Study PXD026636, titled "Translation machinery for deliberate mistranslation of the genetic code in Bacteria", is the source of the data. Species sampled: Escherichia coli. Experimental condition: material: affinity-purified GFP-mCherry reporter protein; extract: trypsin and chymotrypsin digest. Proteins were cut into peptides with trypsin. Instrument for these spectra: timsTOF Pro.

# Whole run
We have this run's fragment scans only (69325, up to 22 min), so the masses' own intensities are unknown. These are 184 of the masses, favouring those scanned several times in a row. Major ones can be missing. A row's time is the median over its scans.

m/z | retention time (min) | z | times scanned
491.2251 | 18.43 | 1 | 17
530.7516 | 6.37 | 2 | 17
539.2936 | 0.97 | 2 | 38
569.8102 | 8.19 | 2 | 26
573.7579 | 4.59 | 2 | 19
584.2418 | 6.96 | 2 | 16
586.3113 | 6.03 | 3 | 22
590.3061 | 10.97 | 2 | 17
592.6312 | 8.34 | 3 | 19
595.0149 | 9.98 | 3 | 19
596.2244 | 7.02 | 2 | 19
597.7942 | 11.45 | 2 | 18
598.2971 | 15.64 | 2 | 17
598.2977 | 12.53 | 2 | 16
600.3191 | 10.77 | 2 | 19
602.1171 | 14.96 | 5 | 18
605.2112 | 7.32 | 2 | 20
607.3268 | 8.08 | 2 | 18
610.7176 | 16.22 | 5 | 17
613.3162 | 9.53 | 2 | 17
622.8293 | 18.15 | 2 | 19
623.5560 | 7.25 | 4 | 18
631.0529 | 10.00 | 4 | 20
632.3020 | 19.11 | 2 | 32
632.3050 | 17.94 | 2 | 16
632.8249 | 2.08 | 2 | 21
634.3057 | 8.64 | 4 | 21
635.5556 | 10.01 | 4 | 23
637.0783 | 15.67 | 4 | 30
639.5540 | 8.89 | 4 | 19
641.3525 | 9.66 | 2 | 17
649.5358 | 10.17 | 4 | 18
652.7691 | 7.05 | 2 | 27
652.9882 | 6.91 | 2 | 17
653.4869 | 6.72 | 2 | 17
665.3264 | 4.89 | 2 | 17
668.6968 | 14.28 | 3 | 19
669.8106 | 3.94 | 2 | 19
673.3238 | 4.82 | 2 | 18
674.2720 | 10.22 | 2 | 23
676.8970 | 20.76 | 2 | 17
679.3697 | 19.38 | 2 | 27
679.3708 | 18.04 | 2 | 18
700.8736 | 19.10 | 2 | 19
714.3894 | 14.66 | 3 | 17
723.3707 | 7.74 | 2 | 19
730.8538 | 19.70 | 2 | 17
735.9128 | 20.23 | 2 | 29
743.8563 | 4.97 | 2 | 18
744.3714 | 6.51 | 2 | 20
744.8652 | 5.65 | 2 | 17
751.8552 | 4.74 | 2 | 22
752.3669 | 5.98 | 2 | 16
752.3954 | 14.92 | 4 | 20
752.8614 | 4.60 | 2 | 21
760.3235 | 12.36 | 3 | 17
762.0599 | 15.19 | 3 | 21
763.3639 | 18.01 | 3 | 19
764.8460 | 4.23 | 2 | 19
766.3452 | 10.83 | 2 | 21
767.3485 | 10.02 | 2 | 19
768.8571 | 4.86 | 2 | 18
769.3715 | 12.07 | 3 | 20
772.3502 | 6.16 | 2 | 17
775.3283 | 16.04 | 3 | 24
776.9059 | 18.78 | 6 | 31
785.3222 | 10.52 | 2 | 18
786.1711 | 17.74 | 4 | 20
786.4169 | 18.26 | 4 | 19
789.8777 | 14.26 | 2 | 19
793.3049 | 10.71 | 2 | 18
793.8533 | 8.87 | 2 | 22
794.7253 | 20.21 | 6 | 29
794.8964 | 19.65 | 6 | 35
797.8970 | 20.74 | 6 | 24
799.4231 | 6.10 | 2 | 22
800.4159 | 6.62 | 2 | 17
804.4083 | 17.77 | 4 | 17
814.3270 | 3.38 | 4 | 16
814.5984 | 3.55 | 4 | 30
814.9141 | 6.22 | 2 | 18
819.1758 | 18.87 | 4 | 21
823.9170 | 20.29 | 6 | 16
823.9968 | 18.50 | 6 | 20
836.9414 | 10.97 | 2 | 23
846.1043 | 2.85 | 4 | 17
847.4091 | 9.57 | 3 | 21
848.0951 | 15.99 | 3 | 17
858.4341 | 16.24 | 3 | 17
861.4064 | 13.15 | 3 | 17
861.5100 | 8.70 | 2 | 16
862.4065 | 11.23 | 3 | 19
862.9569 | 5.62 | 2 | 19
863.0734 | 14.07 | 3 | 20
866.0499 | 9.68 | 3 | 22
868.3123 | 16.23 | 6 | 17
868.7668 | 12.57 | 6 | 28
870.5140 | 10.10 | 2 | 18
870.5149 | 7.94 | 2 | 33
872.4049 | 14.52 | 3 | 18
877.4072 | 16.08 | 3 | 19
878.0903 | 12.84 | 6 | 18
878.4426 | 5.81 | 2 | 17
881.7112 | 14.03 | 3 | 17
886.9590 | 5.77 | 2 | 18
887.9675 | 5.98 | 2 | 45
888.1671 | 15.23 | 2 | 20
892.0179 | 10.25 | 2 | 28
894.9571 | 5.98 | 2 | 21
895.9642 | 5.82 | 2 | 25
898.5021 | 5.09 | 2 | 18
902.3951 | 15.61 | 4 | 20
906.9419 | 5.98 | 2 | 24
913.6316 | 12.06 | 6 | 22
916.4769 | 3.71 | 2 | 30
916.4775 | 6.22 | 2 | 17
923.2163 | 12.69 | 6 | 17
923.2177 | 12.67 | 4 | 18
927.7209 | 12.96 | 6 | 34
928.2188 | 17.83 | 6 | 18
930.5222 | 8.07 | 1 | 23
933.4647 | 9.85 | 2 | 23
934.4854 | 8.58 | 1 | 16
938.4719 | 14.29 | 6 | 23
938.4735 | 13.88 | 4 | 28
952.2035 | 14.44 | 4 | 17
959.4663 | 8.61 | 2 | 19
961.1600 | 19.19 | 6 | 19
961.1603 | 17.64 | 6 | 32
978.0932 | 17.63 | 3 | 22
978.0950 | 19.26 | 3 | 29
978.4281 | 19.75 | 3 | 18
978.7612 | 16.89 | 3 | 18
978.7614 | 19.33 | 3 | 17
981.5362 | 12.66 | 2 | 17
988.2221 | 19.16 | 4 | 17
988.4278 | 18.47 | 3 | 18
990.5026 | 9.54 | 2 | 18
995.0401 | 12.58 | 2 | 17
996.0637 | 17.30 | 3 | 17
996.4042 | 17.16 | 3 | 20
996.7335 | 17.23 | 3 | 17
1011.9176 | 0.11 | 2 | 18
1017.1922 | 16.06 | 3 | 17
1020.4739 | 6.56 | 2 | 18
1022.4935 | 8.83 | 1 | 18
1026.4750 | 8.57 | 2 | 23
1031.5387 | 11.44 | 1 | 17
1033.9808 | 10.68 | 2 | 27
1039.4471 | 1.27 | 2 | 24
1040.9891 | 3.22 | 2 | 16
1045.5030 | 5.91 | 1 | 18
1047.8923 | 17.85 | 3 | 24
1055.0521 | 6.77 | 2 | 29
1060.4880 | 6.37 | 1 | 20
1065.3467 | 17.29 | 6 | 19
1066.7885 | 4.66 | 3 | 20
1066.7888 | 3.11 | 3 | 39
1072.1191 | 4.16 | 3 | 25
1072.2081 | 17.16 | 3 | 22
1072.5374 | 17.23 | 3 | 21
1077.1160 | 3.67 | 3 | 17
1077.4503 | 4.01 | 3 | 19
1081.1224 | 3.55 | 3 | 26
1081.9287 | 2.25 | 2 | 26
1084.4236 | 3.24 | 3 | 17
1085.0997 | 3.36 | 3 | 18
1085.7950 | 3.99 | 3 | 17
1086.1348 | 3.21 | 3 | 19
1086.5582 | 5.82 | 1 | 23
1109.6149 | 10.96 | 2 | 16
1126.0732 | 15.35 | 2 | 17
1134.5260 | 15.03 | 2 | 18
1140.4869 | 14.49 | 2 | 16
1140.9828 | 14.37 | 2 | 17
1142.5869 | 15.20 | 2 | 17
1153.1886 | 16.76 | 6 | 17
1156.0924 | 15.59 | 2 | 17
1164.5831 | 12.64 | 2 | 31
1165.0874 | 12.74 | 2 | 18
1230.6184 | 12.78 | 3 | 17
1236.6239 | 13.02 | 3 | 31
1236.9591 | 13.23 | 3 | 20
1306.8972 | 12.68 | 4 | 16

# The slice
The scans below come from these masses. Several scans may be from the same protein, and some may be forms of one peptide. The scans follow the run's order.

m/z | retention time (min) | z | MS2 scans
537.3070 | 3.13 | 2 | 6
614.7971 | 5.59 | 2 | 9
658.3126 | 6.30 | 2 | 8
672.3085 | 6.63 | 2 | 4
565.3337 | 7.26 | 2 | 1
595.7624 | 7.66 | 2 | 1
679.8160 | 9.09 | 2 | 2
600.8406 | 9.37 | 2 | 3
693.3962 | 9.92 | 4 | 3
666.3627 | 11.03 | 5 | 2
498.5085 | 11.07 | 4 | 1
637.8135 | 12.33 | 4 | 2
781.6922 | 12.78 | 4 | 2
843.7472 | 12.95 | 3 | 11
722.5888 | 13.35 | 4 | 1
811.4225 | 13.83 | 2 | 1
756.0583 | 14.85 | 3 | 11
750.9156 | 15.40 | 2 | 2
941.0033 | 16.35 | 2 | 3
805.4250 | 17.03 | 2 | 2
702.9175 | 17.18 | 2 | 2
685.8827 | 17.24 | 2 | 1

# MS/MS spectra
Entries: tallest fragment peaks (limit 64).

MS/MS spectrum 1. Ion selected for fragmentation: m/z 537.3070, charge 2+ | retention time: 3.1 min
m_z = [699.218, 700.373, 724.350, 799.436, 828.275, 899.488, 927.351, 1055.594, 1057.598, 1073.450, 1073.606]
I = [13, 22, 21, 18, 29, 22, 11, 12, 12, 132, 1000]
Assignments:
* 1073.61 = prec
* 700.37 = y6-NH3
* 899.49 = b9
* 799.44 = y7-NH3
Likeliest peptide: GTVVTGRVER
ID confidence: low

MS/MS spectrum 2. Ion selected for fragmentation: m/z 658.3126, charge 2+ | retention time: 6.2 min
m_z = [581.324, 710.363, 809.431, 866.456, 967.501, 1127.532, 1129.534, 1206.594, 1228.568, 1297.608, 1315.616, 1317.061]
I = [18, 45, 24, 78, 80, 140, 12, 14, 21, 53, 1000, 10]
Assignments:
* 1315.62 = prec
* 1127.53 = y9
* 967.50 = y8
* 866.46 = y7
* 710.36 = y5
* 809.43 = y6
* 1228.57 = y10
* 581.32 = y4
Likeliest peptide: STC(cam)TGVEMFRK
ID confidence: very high

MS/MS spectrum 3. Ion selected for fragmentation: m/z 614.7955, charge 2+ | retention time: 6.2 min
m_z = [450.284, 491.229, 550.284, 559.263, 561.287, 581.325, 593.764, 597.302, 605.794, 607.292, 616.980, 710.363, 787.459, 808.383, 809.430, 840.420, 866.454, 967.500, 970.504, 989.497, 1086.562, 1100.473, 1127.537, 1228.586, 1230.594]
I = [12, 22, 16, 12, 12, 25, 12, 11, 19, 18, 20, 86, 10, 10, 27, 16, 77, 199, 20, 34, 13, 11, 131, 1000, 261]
Compared with scan 2, this peptide measures about 87.03 Da lighter. The peaks in common include that scan's y4, y5, y6, y7, y8 and y9.
Assignments:
* 1228.59 = prec
* 967.50 = y8
* 1127.54 = y9
* 710.36 = y5
* 866.45 = y7
* 809.43 = y6
* 581.33 = y4
* 605.79 = prec-H2O²⁺
* 450.28 = y3
Likeliest peptide: TC(cam)TGVEMFRK
ID confidence: very high

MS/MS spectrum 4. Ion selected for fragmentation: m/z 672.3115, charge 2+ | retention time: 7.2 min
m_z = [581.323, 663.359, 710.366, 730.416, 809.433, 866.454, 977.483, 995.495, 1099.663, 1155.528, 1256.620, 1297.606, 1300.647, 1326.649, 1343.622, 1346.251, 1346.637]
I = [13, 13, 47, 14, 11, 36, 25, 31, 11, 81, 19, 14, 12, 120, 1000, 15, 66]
Relative to scan 2, this peptide measures about 28.00 Da heavier. The peaks in common include scan 2's y4, y5, y6 and y7. Moved by the same mass: that scan's y8 to 995.50, y9 to 1155.53.
Assignments:
* 1155.53 = y9
* 710.37 = y5
* 866.45 = y7
* 995.50 = y8
* 977.48 = y8-H2O
* 581.32 = y4
* 809.43 = y6
Likeliest peptide: STC(cam)T(fo)GVEMFRK
ID confidence: high

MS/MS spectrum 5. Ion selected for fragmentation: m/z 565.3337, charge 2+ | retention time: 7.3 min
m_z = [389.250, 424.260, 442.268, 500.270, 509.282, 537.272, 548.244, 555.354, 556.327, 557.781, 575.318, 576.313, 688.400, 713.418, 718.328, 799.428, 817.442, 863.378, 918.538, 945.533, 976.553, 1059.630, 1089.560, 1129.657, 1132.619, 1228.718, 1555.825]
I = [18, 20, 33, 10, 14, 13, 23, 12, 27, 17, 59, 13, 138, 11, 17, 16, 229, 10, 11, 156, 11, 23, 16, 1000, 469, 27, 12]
Assignments:
* 1129.66 = prec
* 817.44 = y7
* 945.53 = y8
* 688.40 = y6
* 575.32 = y5
* 442.27 = b4
* 556.33 = prec-H2O²⁺
* 424.26 = b4-H2O
* 389.25 = y3
* 799.43 = y7-H2O
* 555.35 = b5
Likeliest peptide: ALKELGEITR
ID confidence: very high

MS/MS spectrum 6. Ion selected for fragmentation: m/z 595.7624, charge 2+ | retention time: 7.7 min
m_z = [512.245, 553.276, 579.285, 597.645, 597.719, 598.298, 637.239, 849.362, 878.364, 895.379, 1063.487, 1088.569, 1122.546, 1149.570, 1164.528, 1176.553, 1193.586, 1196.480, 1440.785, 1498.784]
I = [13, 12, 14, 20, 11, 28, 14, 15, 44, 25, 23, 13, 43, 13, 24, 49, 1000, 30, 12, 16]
Assignments: no assignments
Likeliest peptide: unassigned

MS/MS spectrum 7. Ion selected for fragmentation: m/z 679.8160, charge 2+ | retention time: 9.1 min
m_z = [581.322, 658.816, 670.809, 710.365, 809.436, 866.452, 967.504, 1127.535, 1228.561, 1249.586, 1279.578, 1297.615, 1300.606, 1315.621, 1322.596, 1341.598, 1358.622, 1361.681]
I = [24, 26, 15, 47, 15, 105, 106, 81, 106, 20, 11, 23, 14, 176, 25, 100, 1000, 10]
Against scan 2, the neutral mass is about 43.01 Da heavier. The peaks in common include that scan's y4, y5, y6, y7, y8 and y9.
Assignments:
* 1358.62 = prec
* 967.50 = y8
* 866.45 = y7
* 1127.54 = y9
* 710.37 = y5
* 581.32 = y4
* 809.44 = y6
* 670.81 = prec-H2O²⁺
Likeliest peptide: (carb)-STC(cam)TGVEMFRK
ID confidence: high

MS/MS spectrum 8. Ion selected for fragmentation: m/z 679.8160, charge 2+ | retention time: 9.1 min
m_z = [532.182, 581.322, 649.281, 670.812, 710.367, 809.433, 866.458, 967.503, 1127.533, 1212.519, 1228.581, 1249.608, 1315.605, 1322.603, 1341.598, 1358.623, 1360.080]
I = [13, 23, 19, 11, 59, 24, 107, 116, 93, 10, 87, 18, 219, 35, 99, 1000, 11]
Same precursor as scan 7 and at about the same time. The peaks in common include that scan's y4, y5, y6, y7, y8 and y9.
Assignments:
* 1358.62 = prec
* 967.50 = y8
* 866.46 = y7
* 1127.53 = y9
* 1228.58 = y10
* 710.37 = y5
* 809.43 = y6
* 581.32 = y4
* 532.18 = b5-H2O
* 670.81 = prec-H2O²⁺
* 1212.52 = b10
Likeliest peptide: (carb)-STC(cam)TGVEMFRK
ID confidence: high

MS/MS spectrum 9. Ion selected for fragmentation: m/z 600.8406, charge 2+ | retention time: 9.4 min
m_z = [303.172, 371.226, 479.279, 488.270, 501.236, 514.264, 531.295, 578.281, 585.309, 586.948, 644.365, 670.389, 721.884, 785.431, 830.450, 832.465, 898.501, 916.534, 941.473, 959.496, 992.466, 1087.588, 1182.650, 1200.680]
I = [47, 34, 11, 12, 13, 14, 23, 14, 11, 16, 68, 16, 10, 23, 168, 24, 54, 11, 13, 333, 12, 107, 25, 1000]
Assignments:
* 959.50 = y7
* 830.45 = y6
* 1087.59 = y8
* 644.37 = y5
* 898.50 = b7
* 303.17 = y2
* 371.23 = b3
* 531.30 = y4
* 670.39 = b5
* 514.26 = y4-NH3
* 941.47 = y7-H2O
Likeliest peptide: IKEWILDQR
ID confidence: very high

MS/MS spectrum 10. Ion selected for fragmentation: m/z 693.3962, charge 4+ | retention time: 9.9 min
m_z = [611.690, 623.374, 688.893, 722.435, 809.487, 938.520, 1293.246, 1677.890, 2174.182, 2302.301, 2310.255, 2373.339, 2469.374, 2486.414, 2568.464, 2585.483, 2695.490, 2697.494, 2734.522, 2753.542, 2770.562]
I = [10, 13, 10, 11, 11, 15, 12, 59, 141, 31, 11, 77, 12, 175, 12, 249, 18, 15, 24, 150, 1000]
Assignments:
* 2770.56 = prec
* 2585.48 = y23
* 2486.41 = y22
* 2174.18 = y19
* 2373.34 = y21
* 1677.89 = y14
* 2302.30 = y20
* 2695.49 = y24-H2O
* 938.52 = y8
* 623.37 = y5
* 2469.37 = y22-NH3
* 2568.46 = y23-NH3
* 1293.25 = y23²⁺
* 722.44 = y6
* 688.89 = prec-H2O⁴⁺
* 611.69 = b17³⁺
Likeliest peptide: GQVLAKPGTIKPHTKFESEVYILSK
ID confidence: high

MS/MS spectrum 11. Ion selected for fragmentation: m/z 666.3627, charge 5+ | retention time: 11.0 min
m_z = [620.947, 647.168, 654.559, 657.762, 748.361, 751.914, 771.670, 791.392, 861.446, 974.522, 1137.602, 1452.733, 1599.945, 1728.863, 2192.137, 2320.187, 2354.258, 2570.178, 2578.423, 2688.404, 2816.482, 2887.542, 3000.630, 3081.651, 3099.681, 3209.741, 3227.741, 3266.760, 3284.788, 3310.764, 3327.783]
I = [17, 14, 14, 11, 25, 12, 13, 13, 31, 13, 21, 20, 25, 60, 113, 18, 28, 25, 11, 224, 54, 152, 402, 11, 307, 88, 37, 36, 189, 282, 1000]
Assignments:
* 3327.78 = prec
* 3000.63 = y27
* 3099.68 = y28
* 2688.40 = y24
* 2887.54 = y26
* 2192.14 = y19
* 3209.74 = y29-H2O
* 1728.86 = y15
* 2816.48 = y25
* 3227.74 = y29
* 861.45 = y8
* 2354.26 = b21
* 748.36 = y7
* 1599.95 = b15
* 1137.60 = y10
* 1452.73 = y13
* 2320.19 = y20
* 974.52 = y9
* 791.39 = y14²⁺
* 3081.65 = y28-H2O
Likeliest peptide: (carb)-GQVLAKPGTIKPHTKFESEVYILSKDEGGR
ID confidence: low
Competing matches: GQVLAK(carb)PGTIKPHTKFESEVYILSKDEGGR (very low)
The fragments leave the site open.

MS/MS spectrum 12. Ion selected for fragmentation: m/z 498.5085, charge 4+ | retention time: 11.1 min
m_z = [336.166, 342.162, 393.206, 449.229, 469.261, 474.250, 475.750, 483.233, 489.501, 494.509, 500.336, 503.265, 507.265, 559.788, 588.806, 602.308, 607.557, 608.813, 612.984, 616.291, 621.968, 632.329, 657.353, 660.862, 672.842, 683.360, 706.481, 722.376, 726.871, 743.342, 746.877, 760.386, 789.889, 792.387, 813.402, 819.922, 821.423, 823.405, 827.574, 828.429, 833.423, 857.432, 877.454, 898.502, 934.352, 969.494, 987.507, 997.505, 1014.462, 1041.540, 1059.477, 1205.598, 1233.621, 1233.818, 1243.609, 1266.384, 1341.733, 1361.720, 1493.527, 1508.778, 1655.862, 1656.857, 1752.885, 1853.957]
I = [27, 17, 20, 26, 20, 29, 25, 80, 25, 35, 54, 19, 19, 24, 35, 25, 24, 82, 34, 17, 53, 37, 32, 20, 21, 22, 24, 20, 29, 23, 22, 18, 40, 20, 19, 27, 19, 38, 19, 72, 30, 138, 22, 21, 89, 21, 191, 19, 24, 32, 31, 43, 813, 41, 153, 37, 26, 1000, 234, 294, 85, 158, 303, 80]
Assignments:
* 1361.72 = y10
* 1233.62 = y9
* 1752.89 = y13
* 1508.78 = y11
* 1656.86 = y12+i
* 857.43 = y6
* 1655.86 = y12
* 483.23 = b4
* 1853.96 = y14
* 828.43 = y12²⁺
* 632.33 = y4
* 588.81 = y8²⁺
* 474.25 = internal-GYRP
* 819.92 = y12-NH3²⁺
* 336.17 = b3
* 743.34 = y5-NH3
* 672.84 = y10-NH3²⁺
* 507.27 = y7²⁺
* 760.39 = y5
Likeliest peptide: HTPFFKGYRPQFYFR
ID confidence: very high

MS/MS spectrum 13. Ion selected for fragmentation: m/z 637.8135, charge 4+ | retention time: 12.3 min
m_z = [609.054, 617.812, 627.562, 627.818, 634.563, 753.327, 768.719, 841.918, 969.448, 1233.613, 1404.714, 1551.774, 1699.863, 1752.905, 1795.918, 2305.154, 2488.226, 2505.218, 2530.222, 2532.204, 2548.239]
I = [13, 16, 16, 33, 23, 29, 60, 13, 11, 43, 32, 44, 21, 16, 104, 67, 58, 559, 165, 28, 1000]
Assignments:
* 1795.92 = y13
* 768.72 = y18³⁺
* 1551.77 = y11
* 1233.61 = y9
* 1404.71 = y10
* 753.33 = b7
* 609.05 = y19⁴⁺
Likeliest peptide: DEGGRHTPFFK(carb)GYRPQFYFR
ID confidence: very low

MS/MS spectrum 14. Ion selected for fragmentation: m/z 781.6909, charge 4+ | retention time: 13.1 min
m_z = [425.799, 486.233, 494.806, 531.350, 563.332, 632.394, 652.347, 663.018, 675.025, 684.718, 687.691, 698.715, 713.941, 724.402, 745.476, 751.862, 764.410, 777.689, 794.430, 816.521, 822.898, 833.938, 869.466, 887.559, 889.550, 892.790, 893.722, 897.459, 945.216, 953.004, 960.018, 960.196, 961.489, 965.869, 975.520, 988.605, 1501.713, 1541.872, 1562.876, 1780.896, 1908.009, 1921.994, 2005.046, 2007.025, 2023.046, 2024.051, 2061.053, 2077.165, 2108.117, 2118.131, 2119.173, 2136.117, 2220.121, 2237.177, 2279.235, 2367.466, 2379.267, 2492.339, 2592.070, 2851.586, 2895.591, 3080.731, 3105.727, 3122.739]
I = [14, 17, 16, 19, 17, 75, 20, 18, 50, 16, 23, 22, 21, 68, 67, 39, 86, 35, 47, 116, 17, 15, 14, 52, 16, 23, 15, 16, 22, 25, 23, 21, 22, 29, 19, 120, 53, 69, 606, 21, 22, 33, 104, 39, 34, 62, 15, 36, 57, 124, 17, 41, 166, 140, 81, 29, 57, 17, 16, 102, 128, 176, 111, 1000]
Assignments:
* 2220.12 = b21-NH3
* 2237.18 = b21
* 2118.13 = b20-H2O
* 988.61 = y10
* 816.52 = y8
* 2005.05 = b19-H2O
* 632.39 = y6
* 724.40 = y28⁴⁺
* 745.48 = y7
* 2024.05 = b19+i
* 2379.27 = b23
* 887.56 = y9
* 675.03 = b19³⁺
* 2136.12 = b20
* 2077.17 = y20
* 2023.05 = b19
* 1921.99 = b18
* 953.00 = b18-NH3²⁺
* 961.49 = b18²⁺
* 531.35 = y5
* 2492.34 = b24
* 563.33 = b5
* 494.81 = y10²⁺
Likeliest peptide: TKPHVNVGTIGHVDHGK(carb)TTLTAAITTVLAK
ID confidence: very low
Competing matches: (carb)-TKPHVNVGTIGHVDHGKTTLTAAITTVLAK (very low)
The fragments leave the site open.

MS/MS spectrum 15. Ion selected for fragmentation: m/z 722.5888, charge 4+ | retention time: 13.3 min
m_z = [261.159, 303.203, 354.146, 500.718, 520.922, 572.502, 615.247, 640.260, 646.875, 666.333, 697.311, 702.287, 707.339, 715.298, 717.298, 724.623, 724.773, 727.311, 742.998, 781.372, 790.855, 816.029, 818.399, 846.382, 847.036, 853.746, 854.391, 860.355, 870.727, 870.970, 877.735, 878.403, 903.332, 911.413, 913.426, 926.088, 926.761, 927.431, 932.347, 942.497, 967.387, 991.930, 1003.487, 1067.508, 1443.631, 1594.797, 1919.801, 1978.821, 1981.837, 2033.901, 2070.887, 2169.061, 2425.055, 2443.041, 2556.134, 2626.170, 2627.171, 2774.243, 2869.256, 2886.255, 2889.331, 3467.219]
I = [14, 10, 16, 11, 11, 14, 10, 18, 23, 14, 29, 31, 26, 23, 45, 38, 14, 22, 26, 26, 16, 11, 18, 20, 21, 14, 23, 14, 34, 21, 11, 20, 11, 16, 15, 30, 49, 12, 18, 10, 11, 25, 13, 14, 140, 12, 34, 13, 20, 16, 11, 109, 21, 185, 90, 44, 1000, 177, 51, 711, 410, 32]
Assignments:
* 2627.17 = y22
* 2443.04 = y20
* 2774.24 = y23
* 2556.13 = y21
* 697.31 = y17³⁺
* 743.00 = y18³⁺
* 2425.06 = y20-H2O
* 261.16 = b2
* 1067.51 = b10
* 1003.49 = y7
* 520.92 = y12³⁺
* 2070.89 = b18
Likeliest peptide: LFAITDHGPDMEDAPHHWHFINMR
ID confidence: high

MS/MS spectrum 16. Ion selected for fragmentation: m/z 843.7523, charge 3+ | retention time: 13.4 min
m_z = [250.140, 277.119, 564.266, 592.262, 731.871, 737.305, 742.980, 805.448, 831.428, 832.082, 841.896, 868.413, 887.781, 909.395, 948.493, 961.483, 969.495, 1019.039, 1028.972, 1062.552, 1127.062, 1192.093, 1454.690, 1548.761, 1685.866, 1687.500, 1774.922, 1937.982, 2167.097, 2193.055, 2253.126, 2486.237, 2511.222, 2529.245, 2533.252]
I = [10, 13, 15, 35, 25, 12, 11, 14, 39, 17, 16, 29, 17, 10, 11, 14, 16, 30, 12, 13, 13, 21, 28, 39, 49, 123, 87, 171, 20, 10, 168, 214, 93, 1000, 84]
Assignments:
* 2529.25 = prec
* 1937.98 = y16
* 2253.13 = y19
* 1774.92 = y15
* 831.43 = y14²⁺
* 1548.76 = y13
* 592.26 = b5
* 1019.04 = y17²⁺
* 868.41 = b7
* 1192.09 = b20²⁺
* 969.50 = y16²⁺
* 564.27 = a5
* 277.12 = b2
* 1127.06 = y19²⁺
* 737.31 = b6-H2O
Likeliest peptide: FESEVYILSK(carb)DEGGRHTPFFK
ID confidence: very low

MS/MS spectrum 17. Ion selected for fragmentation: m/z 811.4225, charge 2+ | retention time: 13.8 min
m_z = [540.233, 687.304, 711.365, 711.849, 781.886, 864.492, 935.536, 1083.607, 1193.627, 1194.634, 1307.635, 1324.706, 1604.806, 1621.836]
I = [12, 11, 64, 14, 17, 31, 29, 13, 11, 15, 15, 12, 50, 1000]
Assignments:
* 1621.84 = prec
* 711.37 = y12²⁺
* 864.49 = y7
* 935.54 = y8
* 1194.63 = y10-NH3+i
* 1324.71 = y11
* 540.23 = b5
* 687.30 = b6
* 1193.63 = y10-NH3
Likeliest peptide: SLN(-nh3)NQFASFIDKVR
ID confidence: very low
Competing matches: SLNNQ(-nh3)FASFIDKVR (very low)
The fragments leave the site open.

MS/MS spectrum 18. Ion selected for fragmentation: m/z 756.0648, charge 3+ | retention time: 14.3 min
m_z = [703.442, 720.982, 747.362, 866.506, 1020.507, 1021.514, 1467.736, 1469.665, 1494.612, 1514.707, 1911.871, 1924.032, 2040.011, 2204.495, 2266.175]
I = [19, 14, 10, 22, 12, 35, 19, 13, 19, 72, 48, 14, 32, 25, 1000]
Assignments:
* 2266.18 = prec
* 2040.01 = y17
* 866.51 = y7
* 703.44 = y6
* 1020.51 = y17²⁺
Likeliest peptide: LLKEEGYSFDFAYTSVLKR
ID confidence: low

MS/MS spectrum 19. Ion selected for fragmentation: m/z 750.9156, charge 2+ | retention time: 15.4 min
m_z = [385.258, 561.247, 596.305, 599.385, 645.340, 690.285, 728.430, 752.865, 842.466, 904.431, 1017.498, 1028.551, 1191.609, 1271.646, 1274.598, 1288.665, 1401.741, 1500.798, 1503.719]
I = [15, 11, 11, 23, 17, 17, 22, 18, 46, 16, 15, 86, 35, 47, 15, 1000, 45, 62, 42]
Assignments:
* 1288.67 = y10
* 1028.55 = y8
* 1271.65 = y10-NH3
* 842.47 = y7
* 1401.74 = y11
* 1191.61 = y9
* 599.39 = y5
* 728.43 = y6
* 690.29 = internal-PYWNE
* 385.26 = y3
* 596.31 = y9²⁺
* 561.25 = internal-PYWN
Likeliest peptide: VIPYWNETILPR
ID confidence: very high

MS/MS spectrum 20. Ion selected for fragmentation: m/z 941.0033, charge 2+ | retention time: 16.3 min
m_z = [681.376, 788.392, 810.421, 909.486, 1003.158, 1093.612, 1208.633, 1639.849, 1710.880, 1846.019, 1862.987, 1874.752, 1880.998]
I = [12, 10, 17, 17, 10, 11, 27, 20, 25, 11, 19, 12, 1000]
Assignments:
* 1881.00 = prec
* 1208.63 = y10
* 1710.88 = y15
* 1639.85 = y14
* 810.42 = y6
* 909.49 = y7
* 681.38 = y5
* 1093.61 = y9
* 788.39 = b8
Likeliest peptide: GIAFGNIDAIVEHIQQR
ID confidence: high

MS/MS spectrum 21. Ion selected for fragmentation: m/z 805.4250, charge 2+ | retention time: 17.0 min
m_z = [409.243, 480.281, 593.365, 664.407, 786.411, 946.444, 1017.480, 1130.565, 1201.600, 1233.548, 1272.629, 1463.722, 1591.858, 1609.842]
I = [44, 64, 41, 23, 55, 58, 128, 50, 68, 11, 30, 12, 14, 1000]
Assignments:
* 1609.84 = prec
* 1017.48 = y8
* 1201.60 = y10
* 480.28 = b5
* 946.44 = y7
* 786.41 = y6
* 1130.57 = y9
* 409.24 = b4
* 593.37 = b6
* 1272.63 = y11
* 664.41 = b7
* 1463.72 = b13
Likeliest peptide: (pyro)-QLLAALAC(cam)PEHLYK
ID confidence: very high

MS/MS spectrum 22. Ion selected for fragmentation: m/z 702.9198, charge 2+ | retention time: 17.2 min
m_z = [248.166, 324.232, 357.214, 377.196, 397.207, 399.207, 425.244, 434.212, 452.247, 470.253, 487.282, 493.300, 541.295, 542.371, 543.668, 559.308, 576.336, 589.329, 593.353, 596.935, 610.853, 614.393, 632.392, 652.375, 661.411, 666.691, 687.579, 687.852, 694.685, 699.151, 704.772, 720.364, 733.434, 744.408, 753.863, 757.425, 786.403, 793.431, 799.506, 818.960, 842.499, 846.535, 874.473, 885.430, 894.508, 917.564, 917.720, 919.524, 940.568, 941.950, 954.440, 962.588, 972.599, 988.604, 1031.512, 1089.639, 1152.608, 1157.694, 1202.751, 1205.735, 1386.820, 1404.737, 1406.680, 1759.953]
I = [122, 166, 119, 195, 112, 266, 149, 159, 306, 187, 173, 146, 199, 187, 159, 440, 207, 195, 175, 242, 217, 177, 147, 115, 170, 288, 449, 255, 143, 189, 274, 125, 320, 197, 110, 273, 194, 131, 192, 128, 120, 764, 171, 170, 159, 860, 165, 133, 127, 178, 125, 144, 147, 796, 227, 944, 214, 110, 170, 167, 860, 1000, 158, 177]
Assignments:
* 1089.64 = y11
* 917.56 = y9
* 988.60 = y10
* 846.54 = y8
* 559.31 = b6
* 733.43 = y7
* 541.30 = b6-H2O
* 470.25 = b5-H2O
* 614.39 = y6-H2O
* 593.35 = y12-NH3²⁺
* 874.47 = b9
* 1202.75 = y12
* 632.39 = y6
* 357.21 = internal-LTAA
* 1157.69 = b12
Likeliest peptide: TTLTAAITTVLAKT
ID confidence: very high

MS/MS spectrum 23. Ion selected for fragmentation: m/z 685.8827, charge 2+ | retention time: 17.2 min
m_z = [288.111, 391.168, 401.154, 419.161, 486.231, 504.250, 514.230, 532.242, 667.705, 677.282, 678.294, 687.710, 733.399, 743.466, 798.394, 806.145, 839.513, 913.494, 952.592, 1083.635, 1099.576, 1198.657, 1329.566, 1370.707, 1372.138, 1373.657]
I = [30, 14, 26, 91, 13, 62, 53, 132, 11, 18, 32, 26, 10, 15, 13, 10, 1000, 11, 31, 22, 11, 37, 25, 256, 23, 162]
Assignments:
* 839.51 = y7
* 532.24 = b5
* 419.16 = b4
* 504.25 = a5
* 514.23 = b5-H2O
* 1198.66 = y10
* 952.59 = y8
* 401.15 = b4-H2O
* 1083.64 = y9
* 1099.58 = b10
Likeliest peptide: TADMIPPLLFPR
ID confidence: high

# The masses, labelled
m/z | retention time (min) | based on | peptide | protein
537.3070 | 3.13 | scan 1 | GTVVTGRVER (uncertain) | tufA, if the peptide is right
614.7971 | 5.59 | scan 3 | TC(cam)TGVEMFRK | tufA
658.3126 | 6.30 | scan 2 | STC(cam)TGVEMFRK | tufA
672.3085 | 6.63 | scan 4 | STC(cam)T(fo)GVEMFRK | tufA
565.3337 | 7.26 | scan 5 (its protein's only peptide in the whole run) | ALKELGEITR | pheA (rests on one peptide)
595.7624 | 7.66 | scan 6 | unknown | -
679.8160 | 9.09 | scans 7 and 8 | (carb)-STC(cam)TGVEMFRK | tufA
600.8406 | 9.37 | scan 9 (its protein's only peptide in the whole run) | IKEWILDQR | rluD (rests on one peptide)
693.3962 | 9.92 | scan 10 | GQVLAKPGTIKPHTKFESEVYILSK | tufA
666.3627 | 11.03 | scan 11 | (carb)-GQVLAKPGTIKPHTKFESEVYILSKDEGGR (only a guess) | tufA, if the peptide is right
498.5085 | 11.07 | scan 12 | HTPFFKGYRPQFYFR | tufA
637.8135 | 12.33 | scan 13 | DEGGRHTPFFK(carb)GYRPQFYFR (only a guess) | tufA, if the peptide is right
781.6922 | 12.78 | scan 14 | TKPHVNVGTIGHVDHGK(carb)TTLTAAITTVLAK (only a guess) | tufA, if the peptide is right
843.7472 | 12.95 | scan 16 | FESEVYILSK(carb)DEGGRHTPFFK (only a guess) | tufA, if the peptide is right
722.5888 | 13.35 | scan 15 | LFAITDHGPDMEDAPHHWHFINMR | ycdX
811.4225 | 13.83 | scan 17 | SLN(-nh3)NQFASFIDKVR (only a guess) | KRT1 of Homo sapiens (or a close relative), a contaminant, if the peptide is right
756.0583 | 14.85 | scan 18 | LLKEEGYSFDFAYTSVLKR (uncertain) | gpmA, if the peptide is right
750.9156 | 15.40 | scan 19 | VIPYWNETILPR | gpmA
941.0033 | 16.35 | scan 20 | GIAFGNIDAIVEHIQQR | yniA
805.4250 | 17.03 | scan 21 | (pyro)-QLLAALAC(cam)PEHLYK | nadE
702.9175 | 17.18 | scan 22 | TTLTAAITTVLAKT | tufA
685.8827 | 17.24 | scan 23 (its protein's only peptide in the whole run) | TADMIPPLLFPR | fdhE (rests on one peptide)

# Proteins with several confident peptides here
- Scans 2, 3, 4, 7, 8, 10, 12 and 22: 5 peptides of Elongation factor Tu (tufA, P0A6N3). These scans cover residues 26-39, 254-264, 290-314 and 320-334 of its 394 residues. Scans 1, 11, 13, 14 and 16 may belong here too.